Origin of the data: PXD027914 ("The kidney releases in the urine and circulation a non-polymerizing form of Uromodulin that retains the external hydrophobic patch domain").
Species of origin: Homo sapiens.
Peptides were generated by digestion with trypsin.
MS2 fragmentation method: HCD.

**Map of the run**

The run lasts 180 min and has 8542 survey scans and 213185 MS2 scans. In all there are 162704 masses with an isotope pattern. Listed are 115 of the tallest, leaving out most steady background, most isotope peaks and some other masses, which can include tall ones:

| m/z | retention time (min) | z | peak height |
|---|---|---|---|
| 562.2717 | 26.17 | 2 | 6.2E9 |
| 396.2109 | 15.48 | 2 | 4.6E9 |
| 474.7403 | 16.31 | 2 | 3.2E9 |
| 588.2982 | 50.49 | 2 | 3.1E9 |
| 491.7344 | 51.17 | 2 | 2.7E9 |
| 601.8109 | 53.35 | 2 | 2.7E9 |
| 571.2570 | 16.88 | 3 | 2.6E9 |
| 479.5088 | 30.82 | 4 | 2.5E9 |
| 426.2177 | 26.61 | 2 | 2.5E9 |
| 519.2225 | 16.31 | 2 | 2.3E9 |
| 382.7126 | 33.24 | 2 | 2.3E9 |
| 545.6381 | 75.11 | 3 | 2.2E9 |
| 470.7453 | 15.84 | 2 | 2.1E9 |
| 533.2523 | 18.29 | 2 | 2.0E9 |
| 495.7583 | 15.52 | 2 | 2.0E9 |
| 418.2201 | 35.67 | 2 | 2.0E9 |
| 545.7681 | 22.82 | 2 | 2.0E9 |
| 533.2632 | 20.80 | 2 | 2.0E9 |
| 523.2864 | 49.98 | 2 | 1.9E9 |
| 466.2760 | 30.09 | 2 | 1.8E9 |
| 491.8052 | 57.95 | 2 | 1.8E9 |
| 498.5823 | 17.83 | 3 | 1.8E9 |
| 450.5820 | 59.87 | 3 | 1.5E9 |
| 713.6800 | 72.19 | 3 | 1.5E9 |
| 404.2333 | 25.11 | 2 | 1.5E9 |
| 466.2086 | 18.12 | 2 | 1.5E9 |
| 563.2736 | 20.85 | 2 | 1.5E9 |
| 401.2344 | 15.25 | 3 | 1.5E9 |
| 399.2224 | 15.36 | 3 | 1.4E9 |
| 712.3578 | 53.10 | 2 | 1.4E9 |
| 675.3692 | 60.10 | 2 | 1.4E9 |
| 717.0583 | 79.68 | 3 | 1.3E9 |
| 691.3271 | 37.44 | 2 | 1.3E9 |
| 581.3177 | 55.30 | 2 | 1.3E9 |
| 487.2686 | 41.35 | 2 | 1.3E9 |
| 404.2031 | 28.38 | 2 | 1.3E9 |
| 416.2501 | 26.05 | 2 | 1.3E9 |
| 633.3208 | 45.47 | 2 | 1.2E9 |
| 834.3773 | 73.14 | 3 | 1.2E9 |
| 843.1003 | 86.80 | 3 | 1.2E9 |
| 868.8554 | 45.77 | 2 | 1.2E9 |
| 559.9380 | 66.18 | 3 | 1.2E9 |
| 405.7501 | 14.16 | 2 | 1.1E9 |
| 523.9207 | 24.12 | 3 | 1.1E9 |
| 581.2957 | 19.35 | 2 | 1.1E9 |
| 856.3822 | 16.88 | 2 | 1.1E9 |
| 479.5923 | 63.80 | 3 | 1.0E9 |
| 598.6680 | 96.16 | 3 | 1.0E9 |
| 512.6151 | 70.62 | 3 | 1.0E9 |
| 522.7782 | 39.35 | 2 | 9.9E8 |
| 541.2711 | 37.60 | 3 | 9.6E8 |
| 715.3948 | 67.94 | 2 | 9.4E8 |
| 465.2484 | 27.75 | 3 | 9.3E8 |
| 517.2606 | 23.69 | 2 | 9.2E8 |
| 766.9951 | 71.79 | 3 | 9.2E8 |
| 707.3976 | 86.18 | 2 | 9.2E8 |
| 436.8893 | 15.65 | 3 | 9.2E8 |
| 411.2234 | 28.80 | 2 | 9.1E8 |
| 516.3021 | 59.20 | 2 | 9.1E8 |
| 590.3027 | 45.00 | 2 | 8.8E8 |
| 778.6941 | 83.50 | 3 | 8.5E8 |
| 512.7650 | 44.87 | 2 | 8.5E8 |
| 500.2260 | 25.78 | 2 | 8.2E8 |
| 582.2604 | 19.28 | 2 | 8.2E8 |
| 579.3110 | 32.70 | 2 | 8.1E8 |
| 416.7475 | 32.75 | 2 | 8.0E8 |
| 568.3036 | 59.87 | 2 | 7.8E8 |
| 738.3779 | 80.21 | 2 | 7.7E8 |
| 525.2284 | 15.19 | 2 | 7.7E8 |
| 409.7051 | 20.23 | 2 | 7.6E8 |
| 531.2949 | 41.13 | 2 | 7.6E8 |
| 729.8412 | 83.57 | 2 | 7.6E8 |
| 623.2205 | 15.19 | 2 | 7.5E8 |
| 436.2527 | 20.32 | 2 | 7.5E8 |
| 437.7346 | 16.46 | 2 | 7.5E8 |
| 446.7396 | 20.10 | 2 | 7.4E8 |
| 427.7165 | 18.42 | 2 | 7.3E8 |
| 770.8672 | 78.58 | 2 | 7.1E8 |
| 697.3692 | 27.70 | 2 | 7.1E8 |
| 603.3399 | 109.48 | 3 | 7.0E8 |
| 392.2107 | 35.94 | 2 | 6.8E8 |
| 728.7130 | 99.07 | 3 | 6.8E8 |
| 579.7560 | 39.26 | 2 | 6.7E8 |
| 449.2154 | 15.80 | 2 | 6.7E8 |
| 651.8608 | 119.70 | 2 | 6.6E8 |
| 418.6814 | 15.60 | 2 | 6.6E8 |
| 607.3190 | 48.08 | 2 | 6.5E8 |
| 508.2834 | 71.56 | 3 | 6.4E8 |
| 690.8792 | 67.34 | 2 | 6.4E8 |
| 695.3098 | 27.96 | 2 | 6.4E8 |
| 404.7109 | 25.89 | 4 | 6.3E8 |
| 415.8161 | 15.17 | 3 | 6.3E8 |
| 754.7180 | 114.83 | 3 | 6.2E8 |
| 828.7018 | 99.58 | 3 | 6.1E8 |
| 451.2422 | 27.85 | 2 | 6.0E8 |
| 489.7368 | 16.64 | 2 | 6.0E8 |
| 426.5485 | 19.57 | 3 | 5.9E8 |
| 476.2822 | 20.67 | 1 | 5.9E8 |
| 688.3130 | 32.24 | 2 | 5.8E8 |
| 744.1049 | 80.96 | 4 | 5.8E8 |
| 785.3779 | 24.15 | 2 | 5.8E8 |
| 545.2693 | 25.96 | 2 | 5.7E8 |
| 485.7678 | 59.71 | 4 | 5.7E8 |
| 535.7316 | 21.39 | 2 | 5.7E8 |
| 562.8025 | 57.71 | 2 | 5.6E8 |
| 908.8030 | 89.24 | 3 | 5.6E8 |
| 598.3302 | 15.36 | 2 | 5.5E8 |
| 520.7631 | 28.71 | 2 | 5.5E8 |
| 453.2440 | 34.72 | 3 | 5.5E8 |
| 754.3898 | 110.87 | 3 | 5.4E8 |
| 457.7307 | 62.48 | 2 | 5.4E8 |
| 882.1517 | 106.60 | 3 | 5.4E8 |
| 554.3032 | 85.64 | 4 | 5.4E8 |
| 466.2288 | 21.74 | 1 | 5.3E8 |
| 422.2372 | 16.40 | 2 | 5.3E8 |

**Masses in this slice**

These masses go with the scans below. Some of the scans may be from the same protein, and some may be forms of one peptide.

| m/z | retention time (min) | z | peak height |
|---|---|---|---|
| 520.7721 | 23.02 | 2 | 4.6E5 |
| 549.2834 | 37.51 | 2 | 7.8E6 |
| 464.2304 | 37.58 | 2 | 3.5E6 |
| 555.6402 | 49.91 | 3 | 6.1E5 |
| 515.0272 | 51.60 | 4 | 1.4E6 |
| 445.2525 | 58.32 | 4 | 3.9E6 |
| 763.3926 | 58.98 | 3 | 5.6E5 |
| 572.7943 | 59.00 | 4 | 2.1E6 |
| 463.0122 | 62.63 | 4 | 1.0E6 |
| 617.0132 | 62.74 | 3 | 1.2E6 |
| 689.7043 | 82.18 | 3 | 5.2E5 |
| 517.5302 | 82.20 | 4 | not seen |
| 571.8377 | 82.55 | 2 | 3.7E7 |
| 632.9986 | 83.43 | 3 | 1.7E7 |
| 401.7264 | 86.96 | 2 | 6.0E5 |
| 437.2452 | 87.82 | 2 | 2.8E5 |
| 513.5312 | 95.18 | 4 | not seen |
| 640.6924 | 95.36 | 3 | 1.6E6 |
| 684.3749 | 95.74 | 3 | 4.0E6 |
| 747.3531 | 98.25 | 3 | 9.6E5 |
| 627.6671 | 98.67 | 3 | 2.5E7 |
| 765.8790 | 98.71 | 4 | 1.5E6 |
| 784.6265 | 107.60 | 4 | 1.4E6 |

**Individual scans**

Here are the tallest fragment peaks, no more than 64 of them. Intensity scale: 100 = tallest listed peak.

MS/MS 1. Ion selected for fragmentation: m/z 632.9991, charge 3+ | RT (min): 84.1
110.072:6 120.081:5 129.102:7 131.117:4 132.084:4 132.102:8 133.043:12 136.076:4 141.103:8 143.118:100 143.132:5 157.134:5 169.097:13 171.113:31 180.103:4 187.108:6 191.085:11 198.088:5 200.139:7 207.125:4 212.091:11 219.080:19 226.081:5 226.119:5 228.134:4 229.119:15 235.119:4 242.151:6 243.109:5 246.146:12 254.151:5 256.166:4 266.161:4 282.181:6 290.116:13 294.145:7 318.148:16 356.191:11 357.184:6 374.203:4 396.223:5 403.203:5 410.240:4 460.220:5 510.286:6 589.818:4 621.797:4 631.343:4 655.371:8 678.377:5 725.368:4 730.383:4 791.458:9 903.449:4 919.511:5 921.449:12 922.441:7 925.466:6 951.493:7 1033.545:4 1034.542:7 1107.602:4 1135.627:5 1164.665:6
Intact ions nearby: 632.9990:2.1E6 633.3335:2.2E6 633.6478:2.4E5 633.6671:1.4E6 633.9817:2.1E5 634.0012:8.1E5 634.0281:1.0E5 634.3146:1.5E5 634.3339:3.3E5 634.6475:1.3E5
Assigned peaks: 132.102 y1, 246.146 y2, 374.203 y3, 655.371 y6, 1164.665 y10, 171.113 b2, 318.148 b3, 460.220 b5, 621.797 b11^2, 228.134 y2-18, 229.119 y2-17, 356.191 y3-18, 357.184 y3-17, 254.151 b3-64, 396.223 b5-64, 903.449 b9-64, 143.118 a2, 141.103 internal PA-28, 169.097 internal PA, 191.085 internal M(ox)A-28, 207.125 internal PH-28, 219.080 internal M(ox)A, 235.119 internal PH, 242.151 internal IQ, 243.109 internal QN, 256.166 internal AAL, 266.161 internal HK, 282.181 internal PAI, 290.116 internal M(ox)AA, 403.203 internal LM(ox)AA, 410.240 internal PAIQ, 110.072 immonium H, 120.081 immonium F, 133.043 immonium C(cam)
Top candidate: GLM(ox)AALC(cam)PHKFPAIQNL
Reliability: 99%
From: Monocyte differentiation antigen CD14 (CD14, P08571)

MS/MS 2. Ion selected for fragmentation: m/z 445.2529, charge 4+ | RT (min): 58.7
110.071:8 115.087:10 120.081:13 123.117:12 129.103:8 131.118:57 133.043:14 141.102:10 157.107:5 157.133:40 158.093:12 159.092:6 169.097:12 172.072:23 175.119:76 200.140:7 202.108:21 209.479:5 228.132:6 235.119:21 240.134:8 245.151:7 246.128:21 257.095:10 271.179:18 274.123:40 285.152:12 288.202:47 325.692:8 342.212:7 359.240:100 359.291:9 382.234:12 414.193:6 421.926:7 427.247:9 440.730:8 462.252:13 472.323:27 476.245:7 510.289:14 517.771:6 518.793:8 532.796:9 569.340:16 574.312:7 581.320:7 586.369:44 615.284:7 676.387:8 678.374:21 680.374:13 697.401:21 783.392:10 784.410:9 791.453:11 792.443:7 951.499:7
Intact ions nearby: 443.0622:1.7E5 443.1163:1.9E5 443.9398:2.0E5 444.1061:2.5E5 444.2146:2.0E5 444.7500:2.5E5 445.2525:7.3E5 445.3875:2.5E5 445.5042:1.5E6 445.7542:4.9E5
Assigned peaks: 175.119 y1, 288.202 y2, 359.240 y3, 472.323 y4, 586.369 y5, 274.123 b2, 783.392 b6, 440.730 b7^2, 951.499 b8, 476.245 b8^2, 532.796 b9^2, 157.107 y1-18, 158.093 y1-17, 271.179 y2-17, 342.212 y3-17, 569.340 y5-17, 697.401 y6-17, 246.128 a2, 141.102 internal PA-28, 169.097 internal PA, 235.119 internal PH, 678.374 internal PHKFPA, 110.071 immonium H, 120.081 immonium F, 133.043 immonium C(cam)
Top candidate: LC(cam)PHKFPAIQNLALR
Reliability: 99%
From: Monocyte differentiation antigen CD14 (CD14, P08571)

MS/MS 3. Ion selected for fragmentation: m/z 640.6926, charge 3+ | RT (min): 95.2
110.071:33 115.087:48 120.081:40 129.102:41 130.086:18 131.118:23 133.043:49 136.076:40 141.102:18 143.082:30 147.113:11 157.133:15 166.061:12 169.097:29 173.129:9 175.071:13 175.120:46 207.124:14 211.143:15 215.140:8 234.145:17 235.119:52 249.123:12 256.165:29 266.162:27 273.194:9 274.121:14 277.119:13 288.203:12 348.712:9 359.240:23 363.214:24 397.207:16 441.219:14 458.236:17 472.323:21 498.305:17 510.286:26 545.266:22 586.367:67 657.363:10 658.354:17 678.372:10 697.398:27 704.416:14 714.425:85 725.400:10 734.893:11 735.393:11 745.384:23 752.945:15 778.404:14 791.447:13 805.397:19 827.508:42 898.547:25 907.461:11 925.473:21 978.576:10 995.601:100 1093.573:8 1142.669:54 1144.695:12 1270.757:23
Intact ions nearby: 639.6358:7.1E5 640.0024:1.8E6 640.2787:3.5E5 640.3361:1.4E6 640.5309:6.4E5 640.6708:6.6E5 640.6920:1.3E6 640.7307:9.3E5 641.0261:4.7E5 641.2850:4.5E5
Relative to scan 2, the neutral mass is about 142.07 Da heavier. The peaks in common include that scan's y1, y2, y3, y4 and y5. Shifted by that mass: scan 2's b6 to 925.473 (b8 here).
Assigned peaks: 175.120 y1, 288.203 y2, 359.240 y3, 472.323 y4, 586.367 y5, 714.425 y6, 827.508 y7, 898.547 y8, 995.601 y9, 498.305 y9^2, 1142.669 y10, 1270.757 y11, 704.416 y12^2, 752.945 y13^2, 143.082 b2, 256.165 b3, 778.404 b7, 925.473 b8, 697.398 y6-17, 978.576 y9-17, 907.461 b8-18, 115.087 a2, 141.102 internal PA-28, 169.097 internal PA, 207.124 internal PH-28, 235.119 internal PH, 266.162 internal HK, 274.121 internal LC(cam), 363.214 internal PHK, 510.286 internal PHKF, 678.372 internal PHKFPA, 110.071 immonium H, 120.081 immonium F, 133.043 immonium C(cam)
Top candidate: AALC(cam)PHKFPAIQNLALR
Reliability: 99%
From: Monocyte differentiation antigen CD14 (CD14, P08571)

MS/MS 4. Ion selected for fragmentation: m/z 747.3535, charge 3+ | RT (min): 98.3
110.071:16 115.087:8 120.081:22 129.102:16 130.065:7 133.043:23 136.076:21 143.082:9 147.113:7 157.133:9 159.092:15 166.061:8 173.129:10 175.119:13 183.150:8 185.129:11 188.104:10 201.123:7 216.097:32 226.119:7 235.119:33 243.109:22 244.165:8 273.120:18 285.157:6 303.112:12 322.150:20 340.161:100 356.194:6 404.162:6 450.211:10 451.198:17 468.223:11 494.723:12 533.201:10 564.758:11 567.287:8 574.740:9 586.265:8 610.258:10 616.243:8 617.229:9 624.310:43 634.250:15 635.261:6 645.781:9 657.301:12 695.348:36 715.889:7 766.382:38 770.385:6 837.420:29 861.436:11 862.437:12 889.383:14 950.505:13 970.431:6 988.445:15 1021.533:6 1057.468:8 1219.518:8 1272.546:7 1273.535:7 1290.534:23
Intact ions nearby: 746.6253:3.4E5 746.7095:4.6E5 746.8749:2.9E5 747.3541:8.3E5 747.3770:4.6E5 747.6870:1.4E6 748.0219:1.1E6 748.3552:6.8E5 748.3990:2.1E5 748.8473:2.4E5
Assigned peaks: 243.109 y2, 340.161 y3, 468.223 y4, 567.287 y5, 624.310 y6, 695.348 y7, 766.382 y8, 837.420 y9, 950.505 y10, 1021.533 y11, 216.097 b2, 273.120 b3, 404.162 b4, 533.201 b5, 634.250 b6, 889.383 b9, 988.445 b10, 1219.518 b12, 1290.534 b13, 322.150 y3-18, 450.211 y4-18, 451.198 y4-17, 616.243 b6-18, 617.229 b6-17, 970.431 b10-18, 1272.546 b13-18, 1273.535 b13-17, 188.104 a2, 115.087 internal AA-28, 143.082 internal AA, 157.133 internal AL-28, 185.129 internal AL, 226.119 internal QP, 235.119 internal PH, 285.157 internal GVQ, 303.112 internal C(cam)AA, 356.194 internal AGVQ, 586.265 internal PTGVC(cam)A, 110.071 immonium H, 133.043 immonium C(cam)
Top candidate: NTGMETPTGVC(cam)AALAAAGVQPHS
Reliability: 99%
From: Monocyte differentiation antigen CD14 (CD14, P08571)

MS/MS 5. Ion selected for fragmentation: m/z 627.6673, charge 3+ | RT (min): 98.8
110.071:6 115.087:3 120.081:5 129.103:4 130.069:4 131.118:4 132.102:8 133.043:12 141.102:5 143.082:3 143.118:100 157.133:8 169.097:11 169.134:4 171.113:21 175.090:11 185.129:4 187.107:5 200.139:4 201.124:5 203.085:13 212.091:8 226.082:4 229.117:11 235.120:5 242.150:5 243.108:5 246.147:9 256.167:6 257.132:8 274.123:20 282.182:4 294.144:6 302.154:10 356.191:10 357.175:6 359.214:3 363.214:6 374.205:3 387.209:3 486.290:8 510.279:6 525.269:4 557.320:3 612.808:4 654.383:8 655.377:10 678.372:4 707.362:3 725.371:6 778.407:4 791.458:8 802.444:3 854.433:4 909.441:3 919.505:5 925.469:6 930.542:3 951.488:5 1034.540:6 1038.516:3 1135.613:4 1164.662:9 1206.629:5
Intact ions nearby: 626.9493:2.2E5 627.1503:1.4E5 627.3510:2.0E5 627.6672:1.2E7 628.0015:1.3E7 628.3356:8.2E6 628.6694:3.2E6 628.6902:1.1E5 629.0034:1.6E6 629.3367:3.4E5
Compared with scan 1, this peptide measures about 16.00 Da lighter. Shared peaks include scan 1's b2, y1, y2, y3, y6 and y10. Moved by the same mass: scan 1's b3 to 302.154.
Assigned peaks: 132.102 y1, 246.147 y2, 374.205 y3, 655.377 y6, 802.444 y7, 930.542 y8, 1164.662 y10, 171.113 b2, 302.154 b3, 557.320 b6, 229.117 y2-17, 356.191 y3-18, 357.175 y3-17, 143.118 a2, 115.087 internal AA-28, 141.102 internal PA-28, 143.082 internal AA, 157.133 internal AL-28, 169.097 internal PA, 175.090 internal MA-28, 185.129 internal AL, 203.085 internal MA, 235.120 internal PH, 242.150 internal IQ, 243.108 internal QN, 256.167 internal AAL, 274.123 internal LC(cam), 282.182 internal PAI, 363.214 internal PHK, 387.209 internal LMAA, 510.279 internal PHKF, 678.372 internal PHKFPA, 110.071 immonium H, 120.081 immonium F, 133.043 immonium C(cam)
Top candidate: GLMAALC(cam)PHKFPAIQNL
Reliability: 99%
From: Monocyte differentiation antigen CD14 (CD14, P08571)

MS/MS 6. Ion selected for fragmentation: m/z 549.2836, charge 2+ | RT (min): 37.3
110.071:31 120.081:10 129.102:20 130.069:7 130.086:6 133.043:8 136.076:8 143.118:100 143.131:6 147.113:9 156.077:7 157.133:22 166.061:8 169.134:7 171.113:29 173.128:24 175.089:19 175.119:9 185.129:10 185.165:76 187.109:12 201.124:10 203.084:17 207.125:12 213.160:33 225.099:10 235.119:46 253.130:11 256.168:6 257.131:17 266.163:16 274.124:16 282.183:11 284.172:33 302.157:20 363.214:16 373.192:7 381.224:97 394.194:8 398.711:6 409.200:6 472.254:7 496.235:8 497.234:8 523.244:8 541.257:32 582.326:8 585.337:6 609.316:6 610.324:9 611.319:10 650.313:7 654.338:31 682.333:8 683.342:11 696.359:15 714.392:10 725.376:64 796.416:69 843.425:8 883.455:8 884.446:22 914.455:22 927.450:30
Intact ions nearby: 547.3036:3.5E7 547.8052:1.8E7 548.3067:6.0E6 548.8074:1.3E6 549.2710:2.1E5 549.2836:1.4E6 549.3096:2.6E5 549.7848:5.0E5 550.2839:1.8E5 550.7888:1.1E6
Against scan 5, this peptide measures about 783.43 Da lighter. The peaks in common include that scan's b2 and b3. Shifted by that mass: scan 5's y8 to 147.113 (y1 here), y10 to 381.224 (y3 here).
Assigned peaks: 147.113 y1, 284.172 y2, 381.224 y3, 541.257 y4, 654.338 y5, 725.376 y6, 796.416 y7, 398.711 y7^2, 927.450 y8, 171.113 b2, 302.157 b3, 373.192 b4, 129.102 y1-18, 130.086 y1-17, 266.163 y2-18, 363.214 y3-18, 523.244 y4-18, 143.118 a2, 175.089 internal MA-28, 203.084 internal MA, 207.125 internal PH-28, 235.119 internal PH, 274.124 internal LC(cam), 110.071 immonium H, 133.043 immonium C(cam)
Top candidate: GLMAALC(cam)PHK
Reliability: 99%
From: Monocyte differentiation antigen CD14 (CD14, P08571)
Likely interfering peptide: AIAEELAPER, 2+, precursor 549.79. Ions: 175.119 y1, 185.129 b2, 256.168 b3, 472.254 y4, 585.337 y5, 843.425 y7, 914.455 y8

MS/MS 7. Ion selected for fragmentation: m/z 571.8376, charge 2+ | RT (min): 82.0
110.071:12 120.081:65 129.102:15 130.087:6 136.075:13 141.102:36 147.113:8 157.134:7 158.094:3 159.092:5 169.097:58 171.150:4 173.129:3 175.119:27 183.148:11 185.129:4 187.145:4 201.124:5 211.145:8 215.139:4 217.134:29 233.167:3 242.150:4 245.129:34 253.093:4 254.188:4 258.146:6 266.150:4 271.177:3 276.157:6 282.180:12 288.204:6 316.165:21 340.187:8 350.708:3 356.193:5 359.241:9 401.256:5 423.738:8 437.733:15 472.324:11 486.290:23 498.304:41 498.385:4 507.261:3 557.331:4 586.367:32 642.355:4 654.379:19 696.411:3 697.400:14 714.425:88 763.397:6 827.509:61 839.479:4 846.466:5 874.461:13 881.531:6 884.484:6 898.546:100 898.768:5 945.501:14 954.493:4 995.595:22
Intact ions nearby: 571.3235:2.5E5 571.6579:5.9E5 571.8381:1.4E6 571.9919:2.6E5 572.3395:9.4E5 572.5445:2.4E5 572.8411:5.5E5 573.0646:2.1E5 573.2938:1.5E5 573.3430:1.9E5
Compared with scan 2, the neutral mass is about 635.32 Da lighter. Recurring here: scan 2's y1, y2, y3, y4 and y5.
Assigned peaks: 175.119 y1, 288.204 y2, 359.241 y3, 472.324 y4, 586.367 y5, 714.425 y6, 827.509 y7, 898.546 y8, 995.595 y9, 498.304 y9^2, 245.129 b2, 316.165 b3, 158.094 y1-17, 271.177 y2-17, 697.400 y6-17, 217.134 a2, 141.102 internal PA-28, 157.134 internal AI-28, 169.097 internal PA, 185.129 internal AI, 242.150 internal IQ, 282.180 internal PAI, 356.193 internal IQN, 120.081 immonium F
Top candidate: FPAIQNLALR
Reliability: 99%
From: Monocyte differentiation antigen CD14 (CD14, P08571)

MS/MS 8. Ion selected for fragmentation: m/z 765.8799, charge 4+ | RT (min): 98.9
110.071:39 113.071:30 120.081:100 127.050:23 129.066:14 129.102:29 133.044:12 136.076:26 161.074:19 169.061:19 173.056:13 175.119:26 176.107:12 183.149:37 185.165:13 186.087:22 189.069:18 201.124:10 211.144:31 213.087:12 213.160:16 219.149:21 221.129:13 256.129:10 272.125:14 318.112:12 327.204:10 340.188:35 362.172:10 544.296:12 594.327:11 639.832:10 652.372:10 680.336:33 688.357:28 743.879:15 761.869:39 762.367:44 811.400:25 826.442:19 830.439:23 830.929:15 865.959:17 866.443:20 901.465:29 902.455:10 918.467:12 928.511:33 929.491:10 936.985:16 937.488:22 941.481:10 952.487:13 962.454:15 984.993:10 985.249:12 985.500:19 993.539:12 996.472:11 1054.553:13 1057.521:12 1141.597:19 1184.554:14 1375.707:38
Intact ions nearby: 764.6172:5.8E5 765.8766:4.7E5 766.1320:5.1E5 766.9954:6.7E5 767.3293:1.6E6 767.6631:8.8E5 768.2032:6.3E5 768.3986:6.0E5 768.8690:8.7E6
Assigned peaks: 175.119 y1, 826.442 y7, 941.481 y8, 1054.553 y9, 1141.597 y10, 639.832 y11^2, 1375.707 y12, 688.357 y12^2, 830.439 y15^2, 865.959 y16^2, 901.465 y17^2, 936.985 y18^2, 993.539 y19^2, 189.069 b2, 318.112 b3, 743.879 y13-17^2, 161.074 a2, 256.129 internal PTG, 327.204 internal AALA, 110.071 immonium H, 133.044 immonium C(cam), 937.488 y18^2 iso1
Top candidate: GMETPTGVC(cam)AALAAAGVQPHSLDLSHNSLR
Reliability: 90%
From: Monocyte differentiation antigen CD14 (CD14, P08571)

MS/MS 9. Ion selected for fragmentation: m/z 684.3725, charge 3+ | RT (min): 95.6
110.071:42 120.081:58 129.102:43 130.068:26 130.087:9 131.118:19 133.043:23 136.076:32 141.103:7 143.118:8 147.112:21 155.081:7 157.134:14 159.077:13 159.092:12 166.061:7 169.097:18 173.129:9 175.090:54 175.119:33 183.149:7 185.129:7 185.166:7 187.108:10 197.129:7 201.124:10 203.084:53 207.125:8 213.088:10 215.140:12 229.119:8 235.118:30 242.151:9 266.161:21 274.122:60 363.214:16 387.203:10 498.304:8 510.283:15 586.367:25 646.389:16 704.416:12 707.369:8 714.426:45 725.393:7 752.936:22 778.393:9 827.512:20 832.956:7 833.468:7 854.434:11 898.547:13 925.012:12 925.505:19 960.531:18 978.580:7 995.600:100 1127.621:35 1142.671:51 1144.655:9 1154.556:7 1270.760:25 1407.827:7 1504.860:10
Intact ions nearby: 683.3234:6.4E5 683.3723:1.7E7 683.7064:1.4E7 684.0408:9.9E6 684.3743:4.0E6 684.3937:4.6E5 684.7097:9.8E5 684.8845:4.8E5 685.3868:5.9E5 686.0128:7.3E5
Against scan 3, the neutral mass is about 131.04 Da heavier. The peaks in common include that scan's y7, y8, y9, y9^2, y10, y11, y12^2 and y13^2. Moved by the same mass: that scan's b2 to 274.122 (b3 here), b3 to 387.203 (b4 here).
Assigned peaks: 175.119 y1, 586.367 y5, 714.426 y6, 827.512 y7, 898.547 y8, 995.600 y9, 498.304 y9^2, 1142.671 y10, 1270.760 y11, 1407.827 y12, 704.416 y12^2, 1504.860 y13, 752.936 y13^2, 832.956 y14^2, 925.012 y16^2, 960.531 y17^2, 203.084 b2, 274.122 b3, 387.203 b4, 978.580 y9-17, 175.090 a2, 141.103 internal PA-28, 157.134 internal AL-28, 169.097 internal PA, 185.129 internal AL, 207.125 internal PH-28, 235.118 internal PH, 242.151 internal IQ, 266.161 internal HK, 363.214 internal PHK, 510.283 internal PHKF, 110.071 immonium H, 120.081 immonium F, 133.043 immonium C(cam)
Top candidate: MAALC(cam)PHKFPAIQNLALR
Reliability: 99%
From: Monocyte differentiation antigen CD14 (CD14, P08571)

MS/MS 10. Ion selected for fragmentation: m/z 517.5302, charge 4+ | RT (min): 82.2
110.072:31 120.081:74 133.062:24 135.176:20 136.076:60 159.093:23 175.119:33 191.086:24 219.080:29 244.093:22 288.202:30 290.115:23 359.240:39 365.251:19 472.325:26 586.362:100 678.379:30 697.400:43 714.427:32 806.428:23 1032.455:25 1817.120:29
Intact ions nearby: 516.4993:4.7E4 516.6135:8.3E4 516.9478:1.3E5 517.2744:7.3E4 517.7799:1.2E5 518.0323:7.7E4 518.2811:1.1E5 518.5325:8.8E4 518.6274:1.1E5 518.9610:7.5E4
Relative to scan 9, the neutral mass is about 16.00 Da heavier. Shared peaks include that scan's y1, y5 and y6. Shifted by that mass: that scan's b2 to 219.080, b3 to 290.115.
Assigned peaks: 175.119 y1, 288.202 y2, 359.240 y3, 472.325 y4, 586.362 y5, 714.427 y6, 219.080 b2, 290.115 b3, 697.400 y6-17, 191.086 a2, 110.072 immonium H, 120.081 immonium F
Top candidate: M(ox)AALC(cam)PHKFPAIQNLALR
Reliability: 90%
From: Monocyte differentiation antigen CD14 (CD14, P08571)

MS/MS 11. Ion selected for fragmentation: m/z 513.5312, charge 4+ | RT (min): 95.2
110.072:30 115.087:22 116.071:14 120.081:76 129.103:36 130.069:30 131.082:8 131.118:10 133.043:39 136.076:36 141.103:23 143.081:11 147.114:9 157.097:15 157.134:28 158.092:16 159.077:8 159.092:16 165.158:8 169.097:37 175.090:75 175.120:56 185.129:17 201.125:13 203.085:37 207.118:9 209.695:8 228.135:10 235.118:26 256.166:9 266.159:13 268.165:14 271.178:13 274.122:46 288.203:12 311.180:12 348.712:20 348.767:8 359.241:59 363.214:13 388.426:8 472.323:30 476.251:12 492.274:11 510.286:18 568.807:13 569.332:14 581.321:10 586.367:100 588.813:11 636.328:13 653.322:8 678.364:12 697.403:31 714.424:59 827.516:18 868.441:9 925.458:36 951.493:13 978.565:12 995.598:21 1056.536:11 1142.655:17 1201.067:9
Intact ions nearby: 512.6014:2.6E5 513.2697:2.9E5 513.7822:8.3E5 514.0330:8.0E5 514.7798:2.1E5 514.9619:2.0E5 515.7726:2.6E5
The same neutral mass as scan 9, in a different charge state and at about the same time. Recurring here: that scan's b2, b3, y1, y5, y6, y7, y9 and y10.
Assigned peaks: 175.120 y1, 288.203 y2, 359.241 y3, 472.323 y4, 586.367 y5, 714.424 y6, 827.516 y7, 995.598 y9, 1142.655 y10, 203.085 b2, 274.122 b3, 158.092 y1-17, 271.178 y2-17, 697.403 y6-17, 978.565 y9-17, 175.090 a2, 115.087 internal AA-28, 141.103 internal PA-28, 143.081 internal AA, 157.134 internal AL-28, 169.097 internal PA, 185.129 internal AL, 228.135 internal NL, 235.118 internal PH, 256.166 internal AAL, 266.159 internal HK, 363.214 internal PHK, 510.286 internal PHKF, 110.072 immonium H, 120.081 immonium F, 133.043 immonium C(cam)
Top candidate: MAALC(cam)PHKFPAIQNLALR
Reliability: 99%
From: Monocyte differentiation antigen CD14 (CD14, P08571)

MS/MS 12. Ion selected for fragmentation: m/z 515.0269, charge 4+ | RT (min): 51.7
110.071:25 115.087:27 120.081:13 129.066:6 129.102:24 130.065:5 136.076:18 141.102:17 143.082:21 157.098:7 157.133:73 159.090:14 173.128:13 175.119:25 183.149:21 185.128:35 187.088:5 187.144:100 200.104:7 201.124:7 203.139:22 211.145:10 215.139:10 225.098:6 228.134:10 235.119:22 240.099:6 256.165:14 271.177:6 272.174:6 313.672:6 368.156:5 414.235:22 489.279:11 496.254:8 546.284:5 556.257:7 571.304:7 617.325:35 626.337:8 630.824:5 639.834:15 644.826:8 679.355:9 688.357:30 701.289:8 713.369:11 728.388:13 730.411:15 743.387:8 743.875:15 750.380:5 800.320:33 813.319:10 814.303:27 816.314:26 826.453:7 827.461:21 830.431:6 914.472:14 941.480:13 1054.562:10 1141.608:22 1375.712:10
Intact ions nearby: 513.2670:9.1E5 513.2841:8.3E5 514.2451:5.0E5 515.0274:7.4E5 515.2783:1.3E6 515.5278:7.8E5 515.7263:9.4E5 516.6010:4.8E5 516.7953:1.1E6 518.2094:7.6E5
Compared with scan 8, the neutral mass is about 1003.41 Da lighter. Shared peaks include that scan's y7, y8, y9, y10, y11^2, y12, y12^2 and y15^2.
Assigned peaks: 175.119 y1, 489.279 y4, 626.337 y5, 313.672 y5^2, 713.369 y6, 826.453 y7, 941.480 y8, 1054.562 y9, 1141.608 y10, 571.304 y10^2, 639.834 y11^2, 1375.712 y12, 688.357 y12^2, 830.431 y15^2, 185.128 b2, 256.165 b3, 271.177 y2-17, 630.824 y11-18^2, 679.355 y12-18^2, 743.387 y13-18^2, 743.875 y13-17^2, 157.133 a2, 200.104 internal AAG, 228.134 internal AGV, 110.071 immonium H
Top candidate: ALAAAGVQPHSLDLSHNSLR
Reliability: 99%
From: Monocyte differentiation antigen CD14 (CD14, P08571)

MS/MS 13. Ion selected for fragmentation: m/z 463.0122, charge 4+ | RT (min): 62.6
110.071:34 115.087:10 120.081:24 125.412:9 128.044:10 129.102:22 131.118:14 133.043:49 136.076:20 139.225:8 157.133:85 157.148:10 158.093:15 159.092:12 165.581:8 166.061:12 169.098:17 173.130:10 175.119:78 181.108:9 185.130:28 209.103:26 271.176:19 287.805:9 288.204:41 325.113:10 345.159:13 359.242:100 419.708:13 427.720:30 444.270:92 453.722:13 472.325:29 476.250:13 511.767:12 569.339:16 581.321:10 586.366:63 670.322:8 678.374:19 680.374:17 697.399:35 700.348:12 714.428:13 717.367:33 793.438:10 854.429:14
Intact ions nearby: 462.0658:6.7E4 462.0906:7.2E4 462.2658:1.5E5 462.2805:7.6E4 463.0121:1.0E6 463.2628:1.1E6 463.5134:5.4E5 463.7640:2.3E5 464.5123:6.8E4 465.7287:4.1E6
Relative to scan 3, the neutral mass is about 71.04 Da lighter. Recurring here: scan 3's y1, y2, y3, y4, y5 and y6. Shifted by that mass: that scan's b3 to 185.130 (b2 here), b8 to 854.429 (b7 here).
Assigned peaks: 175.119 y1, 288.204 y2, 359.242 y3, 472.325 y4, 586.366 y5, 714.428 y6, 185.130 b2, 345.159 b3, 854.429 b7, 427.720 b7^2, 476.250 b8^2, 511.767 b9^2, 158.093 y1-17, 271.176 y2-17, 569.339 y5-17, 697.399 y6-17, 157.133 a2, 169.098 internal PA, 678.374 internal PHKFPA, 110.071 immonium H, 120.081 immonium F, 133.043 immonium C(cam)
Top candidate: ALC(cam)PHKFPAIQNLALR
Reliability: 99%
From: Monocyte differentiation antigen CD14 (CD14, P08571)

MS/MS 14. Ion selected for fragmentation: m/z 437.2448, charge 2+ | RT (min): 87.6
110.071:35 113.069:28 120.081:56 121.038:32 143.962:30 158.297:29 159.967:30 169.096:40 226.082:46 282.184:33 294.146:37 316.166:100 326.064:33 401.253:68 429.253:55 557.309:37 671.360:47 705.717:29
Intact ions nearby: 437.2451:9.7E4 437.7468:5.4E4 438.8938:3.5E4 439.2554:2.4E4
Assigned peaks: 316.166 b3, 429.253 b4, 557.309 b5, 671.360 b6, 401.253 a4, 282.184 internal PAI, 120.081 immonium F
Top candidate: FPAIQNLA
Reliability: 90%
From: Monocyte differentiation antigen CD14 (CD14, P08571)

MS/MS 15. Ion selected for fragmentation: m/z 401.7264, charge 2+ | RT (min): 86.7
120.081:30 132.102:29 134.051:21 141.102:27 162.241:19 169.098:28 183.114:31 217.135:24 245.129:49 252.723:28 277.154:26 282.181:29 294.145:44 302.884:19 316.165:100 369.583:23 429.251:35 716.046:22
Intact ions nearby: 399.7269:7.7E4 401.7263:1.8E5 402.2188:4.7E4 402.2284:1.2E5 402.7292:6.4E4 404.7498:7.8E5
Relative to scan 7, this peptide measures about 340.22 Da lighter. Shared peaks include that scan's b2 and b3. Moved by the same mass: that scan's y4 to 132.102 (y1 here).
Assigned peaks: 132.102 y1, 245.129 b2, 316.165 b3, 429.251 b4, 217.135 a2, 141.102 internal PA-28, 169.098 internal PA, 282.181 internal PAI, 120.081 immonium F
Top candidate: FPAIQNL
Reliability: 90%
From: Monocyte differentiation antigen CD14 (CD14, P08571) (or a close relative)

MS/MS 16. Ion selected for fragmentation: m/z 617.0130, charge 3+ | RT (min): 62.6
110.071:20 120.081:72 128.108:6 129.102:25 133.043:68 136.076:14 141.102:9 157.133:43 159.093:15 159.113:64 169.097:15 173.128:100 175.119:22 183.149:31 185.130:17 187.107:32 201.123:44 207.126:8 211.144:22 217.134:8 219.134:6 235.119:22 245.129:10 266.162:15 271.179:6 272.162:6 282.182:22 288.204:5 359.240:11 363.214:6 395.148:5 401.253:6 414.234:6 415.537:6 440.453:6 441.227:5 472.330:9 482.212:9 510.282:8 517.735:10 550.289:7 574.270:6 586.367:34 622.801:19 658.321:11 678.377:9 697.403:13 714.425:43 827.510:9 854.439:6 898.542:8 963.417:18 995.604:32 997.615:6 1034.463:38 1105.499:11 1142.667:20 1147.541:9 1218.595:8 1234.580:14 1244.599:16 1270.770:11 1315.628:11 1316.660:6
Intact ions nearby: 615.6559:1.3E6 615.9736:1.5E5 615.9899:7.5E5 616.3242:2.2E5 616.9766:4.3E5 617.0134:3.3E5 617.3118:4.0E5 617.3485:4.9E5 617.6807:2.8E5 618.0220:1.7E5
Same neutral mass as scan 13, in a different charge state and at about the same time. The peaks in common include that scan's b2, b7, y1, y2, y3, y4, y5 and y6.
Assigned peaks: 175.119 y1, 288.204 y2, 359.240 y3, 472.330 y4, 586.367 y5, 714.425 y6, 827.510 y7, 898.542 y8, 995.604 y9, 1142.667 y10, 1270.770 y11, 185.130 b2, 854.439 b7, 271.179 y2-17, 697.403 y6-17, 157.133 a2, 282.182 internal PAI, 363.214 internal PHK, 395.148 internal C(cam)PH, 510.282 internal PHKF, 678.377 internal PHKFPA, 110.071 immonium H, 120.081 immonium F, 133.043 immonium C(cam)
Top candidate: ALC(cam)PHKFPAIQNLALR
Reliability: 99%
From: Monocyte differentiation antigen CD14 (CD14, P08571)

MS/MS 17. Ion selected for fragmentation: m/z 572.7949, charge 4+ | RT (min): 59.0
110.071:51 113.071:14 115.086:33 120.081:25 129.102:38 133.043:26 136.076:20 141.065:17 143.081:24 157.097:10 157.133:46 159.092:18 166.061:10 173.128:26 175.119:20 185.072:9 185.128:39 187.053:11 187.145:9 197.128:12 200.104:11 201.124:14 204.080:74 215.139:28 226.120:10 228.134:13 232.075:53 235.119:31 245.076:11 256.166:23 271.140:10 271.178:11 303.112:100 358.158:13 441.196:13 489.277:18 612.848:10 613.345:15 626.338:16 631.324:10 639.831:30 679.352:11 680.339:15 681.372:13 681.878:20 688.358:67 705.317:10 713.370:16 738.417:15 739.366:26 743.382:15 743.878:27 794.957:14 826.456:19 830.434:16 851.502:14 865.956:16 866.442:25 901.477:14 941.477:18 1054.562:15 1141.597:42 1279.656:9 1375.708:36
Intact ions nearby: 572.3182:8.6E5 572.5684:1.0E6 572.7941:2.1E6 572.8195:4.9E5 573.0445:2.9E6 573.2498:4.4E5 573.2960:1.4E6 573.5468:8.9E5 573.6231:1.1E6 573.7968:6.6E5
Compared with scan 12, the neutral mass is about 231.07 Da heavier. Recurring here: that scan's y7, y8, y9, y10, y11^2, y12, y12^2 and y15^2.
Assigned peaks: 175.119 y1, 489.277 y4, 626.338 y5, 713.370 y6, 826.456 y7, 941.477 y8, 1054.562 y9, 1141.597 y10, 639.831 y11^2, 1375.708 y12, 688.358 y12^2, 830.434 y15^2, 865.956 y16^2, 901.477 y17^2, 232.075 b2, 303.112 b3, 271.178 y2-17, 631.324 y11-17^2, 679.352 y12-18^2, 743.382 y13-18^2, 743.878 y13-17^2, 133.043 a1, 204.080 a2, 115.086 internal AA-28, 129.102 internal GV-28, 143.081 internal AA, 157.097 internal GV, 157.133 internal AL-28, 173.128 internal SL-28, 185.128 internal AL, 200.104 internal AAG, 201.124 internal SL, 226.120 internal QP, 228.134 internal VQ, 235.119 internal PH, 256.166 internal AAL, 271.140 internal AAAG, 110.071 immonium H
Top candidate: C(cam)AALAAAGVQPHSLDLSHNSLR
Reliability: 99%
From: Monocyte differentiation antigen CD14 (CD14, P08571)

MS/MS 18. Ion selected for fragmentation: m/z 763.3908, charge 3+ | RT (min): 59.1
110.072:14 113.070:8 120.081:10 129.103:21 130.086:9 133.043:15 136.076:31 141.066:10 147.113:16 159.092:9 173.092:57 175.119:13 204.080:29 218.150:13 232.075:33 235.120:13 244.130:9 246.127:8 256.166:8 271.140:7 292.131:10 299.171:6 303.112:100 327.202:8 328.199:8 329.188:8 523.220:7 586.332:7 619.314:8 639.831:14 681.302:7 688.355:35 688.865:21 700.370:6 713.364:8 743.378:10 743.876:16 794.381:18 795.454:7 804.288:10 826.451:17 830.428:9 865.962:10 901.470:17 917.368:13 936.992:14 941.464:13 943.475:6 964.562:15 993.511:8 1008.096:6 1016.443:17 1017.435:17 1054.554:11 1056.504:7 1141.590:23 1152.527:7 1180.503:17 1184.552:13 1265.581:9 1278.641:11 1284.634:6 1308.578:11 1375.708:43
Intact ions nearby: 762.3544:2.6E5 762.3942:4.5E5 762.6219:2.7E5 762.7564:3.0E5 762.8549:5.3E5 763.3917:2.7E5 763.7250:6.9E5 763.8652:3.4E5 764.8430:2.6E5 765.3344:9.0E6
The same neutral mass as scan 17, in a different charge state and at about the same time. Shared peaks include that scan's y9, y10, y11^2, y12, y12^2, y15^2, y16^2 and y17^2.
Assigned peaks: 175.119 y1, 713.364 y6, 826.451 y7, 941.464 y8, 1054.554 y9, 1141.590 y10, 1278.641 y11, 639.831 y11^2, 1375.708 y12, 688.355 y12^2, 830.428 y15^2, 865.962 y16^2, 901.470 y17^2, 936.992 y18^2, 993.511 y19^2, 232.075 b2, 303.112 b3, 743.378 y13-18^2, 743.876 y13-17^2, 133.043 a1, 204.080 a2, 235.120 internal PH, 256.166 internal AAL, 271.140 internal AAAG, 299.171 internal AAGV, 327.202 internal AALA, 110.072 immonium H
Top candidate: C(cam)AALAAAGVQPHSLDLSHNSLR
Reliability: 99%
From: Monocyte differentiation antigen CD14 (CD14, P08571)

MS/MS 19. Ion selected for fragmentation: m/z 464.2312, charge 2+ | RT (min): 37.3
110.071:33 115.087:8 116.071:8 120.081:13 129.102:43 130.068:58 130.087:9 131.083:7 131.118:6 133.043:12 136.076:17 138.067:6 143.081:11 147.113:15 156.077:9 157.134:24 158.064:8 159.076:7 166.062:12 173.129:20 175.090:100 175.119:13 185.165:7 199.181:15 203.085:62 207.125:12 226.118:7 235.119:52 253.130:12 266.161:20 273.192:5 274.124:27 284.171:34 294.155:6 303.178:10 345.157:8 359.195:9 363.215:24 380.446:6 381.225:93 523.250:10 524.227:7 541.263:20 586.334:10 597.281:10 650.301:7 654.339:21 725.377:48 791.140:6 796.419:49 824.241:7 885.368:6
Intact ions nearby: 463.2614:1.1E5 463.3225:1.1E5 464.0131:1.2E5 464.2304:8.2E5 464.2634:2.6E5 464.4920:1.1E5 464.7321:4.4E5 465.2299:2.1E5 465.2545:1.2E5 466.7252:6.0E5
Relative to scan 6, this peptide measures about 170.10 Da lighter. The peaks in common include that scan's y1, y2, y3, y5, y6 and y7. Shifted by that mass: that scan's b4 to 203.085 (b2 here).
Assigned peaks: 147.113 y1, 284.171 y2, 381.225 y3, 654.339 y5, 725.377 y6, 796.419 y7, 203.085 b2, 274.124 b3, 129.102 y1-18, 130.087 y1-17, 266.161 y2-18, 363.215 y3-18, 524.227 y4-17, 175.090 a2, 115.087 internal AA-28, 143.081 internal AA, 207.125 internal PH-28, 235.119 internal PH, 345.157 internal ALC(cam), 110.071 immonium H, 133.043 immonium C(cam)
Top candidate: MAALC(cam)PHK
Reliability: 99%
From: Monocyte differentiation antigen CD14 (CD14, P08571)

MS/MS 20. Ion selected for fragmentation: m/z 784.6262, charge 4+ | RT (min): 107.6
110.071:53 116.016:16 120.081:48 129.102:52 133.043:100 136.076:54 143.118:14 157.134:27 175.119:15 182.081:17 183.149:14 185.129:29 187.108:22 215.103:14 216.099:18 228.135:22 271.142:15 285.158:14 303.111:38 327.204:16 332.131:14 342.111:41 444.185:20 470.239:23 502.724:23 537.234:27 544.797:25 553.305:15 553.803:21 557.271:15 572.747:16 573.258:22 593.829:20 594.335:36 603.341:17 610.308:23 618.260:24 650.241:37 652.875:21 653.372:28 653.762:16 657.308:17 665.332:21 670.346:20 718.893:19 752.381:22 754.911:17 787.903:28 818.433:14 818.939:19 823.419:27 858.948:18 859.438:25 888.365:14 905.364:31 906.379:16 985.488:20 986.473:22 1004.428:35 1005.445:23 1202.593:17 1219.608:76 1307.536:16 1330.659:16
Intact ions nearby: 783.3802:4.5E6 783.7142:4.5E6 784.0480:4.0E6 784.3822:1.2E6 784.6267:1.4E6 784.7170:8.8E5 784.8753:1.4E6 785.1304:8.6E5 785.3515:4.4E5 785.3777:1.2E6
Assigned peaks: 470.239 y4, 557.271 y5, 670.346 y6, 985.488 y9, 1219.608 y11, 610.308 y11^2, 752.381 y14^2, 787.903 y15^2, 823.419 y16^2, 858.948 y17^2, 216.099 b2, 650.241 b6, 905.364 b9, 1004.428 b10, 1202.593 y11-17, 1330.659 y12-17, 665.332 y12-18^2, 228.135 internal AGV, 271.142 internal AAAG, 285.158 internal GVQ, 303.111 internal C(cam)AA, 327.204 internal AALA, 110.071 immonium H, 133.043 immonium C(cam)
Top candidate: NTGM(ox)ETPTGVC(cam)AALAAAGVQPHSLDLSHNSL
Reliability: 90%
From: Monocyte differentiation antigen CD14 (CD14, P08571)

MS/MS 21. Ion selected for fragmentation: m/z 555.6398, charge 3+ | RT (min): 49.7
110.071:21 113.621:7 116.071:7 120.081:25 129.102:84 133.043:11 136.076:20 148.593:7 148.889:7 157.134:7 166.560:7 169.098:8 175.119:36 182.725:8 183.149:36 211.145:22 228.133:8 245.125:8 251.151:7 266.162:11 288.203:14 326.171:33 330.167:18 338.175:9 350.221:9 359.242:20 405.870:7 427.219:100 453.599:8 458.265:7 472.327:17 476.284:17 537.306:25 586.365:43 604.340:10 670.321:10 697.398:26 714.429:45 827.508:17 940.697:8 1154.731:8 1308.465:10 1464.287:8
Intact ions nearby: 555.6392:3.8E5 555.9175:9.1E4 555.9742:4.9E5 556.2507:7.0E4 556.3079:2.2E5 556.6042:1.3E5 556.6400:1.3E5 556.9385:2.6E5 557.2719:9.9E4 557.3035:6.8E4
Relative to scan 2, the neutral mass is about 113.08 Da lighter. Recurring here: scan 2's y1, y2, y3, y4 and y5. Moved by the same mass: that scan's b6 to 670.321 (b5 here).
Assigned peaks: 175.119 y1, 288.203 y2, 359.242 y3, 472.327 y4, 586.365 y5, 714.429 y6, 827.508 y7, 670.321 b5, 697.398 y6-17, 133.043 a1, 110.071 immonium H, 120.081 immonium F
Top candidate: C(cam)PHKFPAIQNLALR
Reliability: 99%
From: Monocyte differentiation antigen CD14 (CD14, P08571)

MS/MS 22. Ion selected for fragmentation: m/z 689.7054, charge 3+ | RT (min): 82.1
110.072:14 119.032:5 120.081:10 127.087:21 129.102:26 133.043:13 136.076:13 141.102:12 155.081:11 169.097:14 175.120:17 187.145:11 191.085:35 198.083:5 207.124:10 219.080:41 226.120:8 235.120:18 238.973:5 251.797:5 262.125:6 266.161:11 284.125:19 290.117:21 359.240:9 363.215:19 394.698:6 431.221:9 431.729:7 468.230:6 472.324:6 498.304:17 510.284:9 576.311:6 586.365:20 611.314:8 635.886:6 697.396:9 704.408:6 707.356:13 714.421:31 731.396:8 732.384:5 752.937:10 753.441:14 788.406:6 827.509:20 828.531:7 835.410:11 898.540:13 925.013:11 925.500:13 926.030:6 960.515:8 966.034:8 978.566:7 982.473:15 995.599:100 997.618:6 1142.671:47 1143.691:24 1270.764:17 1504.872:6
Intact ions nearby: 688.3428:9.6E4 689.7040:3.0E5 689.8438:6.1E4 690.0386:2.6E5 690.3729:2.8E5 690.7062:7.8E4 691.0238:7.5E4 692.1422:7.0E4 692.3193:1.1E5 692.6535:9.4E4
The same neutral mass as scan 10, at another charge and at about the same time. The peaks in common include scan 10's b2, b3, y1, y3, y4, y5 and y6.
Assigned peaks: 175.120 y1, 359.240 y3, 472.324 y4, 586.365 y5, 714.421 y6, 827.509 y7, 898.540 y8, 995.599 y9, 498.304 y9^2, 1142.671 y10, 1270.764 y11, 635.886 y11^2, 704.408 y12^2, 1504.872 y13, 752.937 y13^2, 925.013 y16^2, 219.080 b2, 290.117 b3, 697.396 y6-17, 978.566 y9-17, 155.081 b2-64, 226.120 b3-64, 191.085 a2, 262.125 a3, 141.102 internal PA-28, 169.097 internal PA, 207.124 internal PH-28, 235.120 internal PH, 266.161 internal HK, 363.215 internal PHK, 510.284 internal PHKF, 110.072 immonium H, 120.081 immonium F, 133.043 immonium C(cam), 753.441 y13^2 iso1
Top candidate: M(ox)AALC(cam)PHKFPAIQNLALR
Reliability: 99%
From: Monocyte differentiation antigen CD14 (CD14, P08571)

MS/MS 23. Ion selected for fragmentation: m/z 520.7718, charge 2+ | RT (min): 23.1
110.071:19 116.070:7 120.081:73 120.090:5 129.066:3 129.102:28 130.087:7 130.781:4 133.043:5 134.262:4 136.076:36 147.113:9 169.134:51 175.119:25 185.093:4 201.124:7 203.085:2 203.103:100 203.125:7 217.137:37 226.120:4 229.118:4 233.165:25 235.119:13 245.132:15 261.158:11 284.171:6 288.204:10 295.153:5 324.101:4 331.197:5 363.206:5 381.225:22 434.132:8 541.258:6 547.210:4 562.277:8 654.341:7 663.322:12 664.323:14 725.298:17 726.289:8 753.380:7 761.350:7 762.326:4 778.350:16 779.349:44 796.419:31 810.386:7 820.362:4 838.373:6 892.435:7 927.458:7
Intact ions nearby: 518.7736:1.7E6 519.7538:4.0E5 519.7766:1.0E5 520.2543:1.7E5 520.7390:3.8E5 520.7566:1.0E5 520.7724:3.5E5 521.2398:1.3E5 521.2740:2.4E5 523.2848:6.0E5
Relative to scan 6, the neutral mass is about 57.02 Da lighter. The peaks in common include scan 6's y1, y2, y3, y4, y5, y7 and y8. Moved by the same mass: that scan's b3 to 245.132 (b2 here).
Assigned peaks: 147.113 y1, 284.171 y2, 381.225 y3, 541.258 y4, 654.341 y5, 796.419 y7, 927.458 y8, 245.132 b2, 129.102 y1-18, 130.087 y1-17, 217.137 a2, 110.071 immonium H, 133.043 immonium C(cam)
Top candidate: LMAALC(cam)PHK
Reliability: 99%
From: Monocyte differentiation antigen CD14 (CD14, P08571)

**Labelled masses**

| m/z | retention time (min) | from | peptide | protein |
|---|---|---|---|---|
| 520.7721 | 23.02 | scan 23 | LMAALC(cam)PHK | CD14 |
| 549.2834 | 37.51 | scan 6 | GLMAALC(cam)PHK | CD14 |
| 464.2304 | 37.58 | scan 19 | MAALC(cam)PHK | CD14 |
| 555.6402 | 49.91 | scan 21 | C(cam)PHKFPAIQNLALR | CD14 |
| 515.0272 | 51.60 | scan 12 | ALAAAGVQPHSLDLSHNSLR | CD14 |
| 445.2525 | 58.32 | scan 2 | LC(cam)PHKFPAIQNLALR | CD14 |
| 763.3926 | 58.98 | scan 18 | C(cam)AALAAAGVQPHSLDLSHNSLR | CD14 |
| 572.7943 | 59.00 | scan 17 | C(cam)AALAAAGVQPHSLDLSHNSLR | CD14 |
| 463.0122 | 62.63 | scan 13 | ALC(cam)PHKFPAIQNLALR | CD14 |
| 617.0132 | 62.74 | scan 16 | ALC(cam)PHKFPAIQNLALR | CD14 |
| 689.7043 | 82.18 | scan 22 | M(ox)AALC(cam)PHKFPAIQNLALR | CD14 |
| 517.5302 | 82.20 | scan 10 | M(ox)AALC(cam)PHKFPAIQNLALR | CD14 |
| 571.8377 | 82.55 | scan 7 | FPAIQNLALR | CD14 |
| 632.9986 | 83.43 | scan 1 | GLM(ox)AALC(cam)PHKFPAIQNL | CD14 |
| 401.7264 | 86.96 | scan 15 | FPAIQNL | CD14 (or a close relative) |
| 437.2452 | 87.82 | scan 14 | FPAIQNLA | CD14 |
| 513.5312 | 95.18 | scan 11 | MAALC(cam)PHKFPAIQNLALR | CD14 |
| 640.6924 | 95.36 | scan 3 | AALC(cam)PHKFPAIQNLALR | CD14 |
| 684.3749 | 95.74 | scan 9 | MAALC(cam)PHKFPAIQNLALR | CD14 |
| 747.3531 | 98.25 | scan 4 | NTGMETPTGVC(cam)AALAAAGVQPHS | CD14 |
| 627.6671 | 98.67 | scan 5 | GLMAALC(cam)PHKFPAIQNL | CD14 |
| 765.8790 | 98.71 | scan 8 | GMETPTGVC(cam)AALAAAGVQPHSLDLSHNSLR | CD14 |
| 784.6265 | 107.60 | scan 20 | NTGM(ox)ETPTGVC(cam)AALAAAGVQPHSLDLSHNSL | CD14 |

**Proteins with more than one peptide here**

- Scans 1, 2, 3, 4, 5, 6, 7, 8, 9, 10, 11, 12, 13, 14, 15, 16, 17, 18, 19, 20, 21, 22 and 23: 17 peptides of Monocyte differentiation antigen CD14 (CD14, P08571). These scans cover residues 211-262 of its 375 residues. 1 of the peptides could also come from a close relative.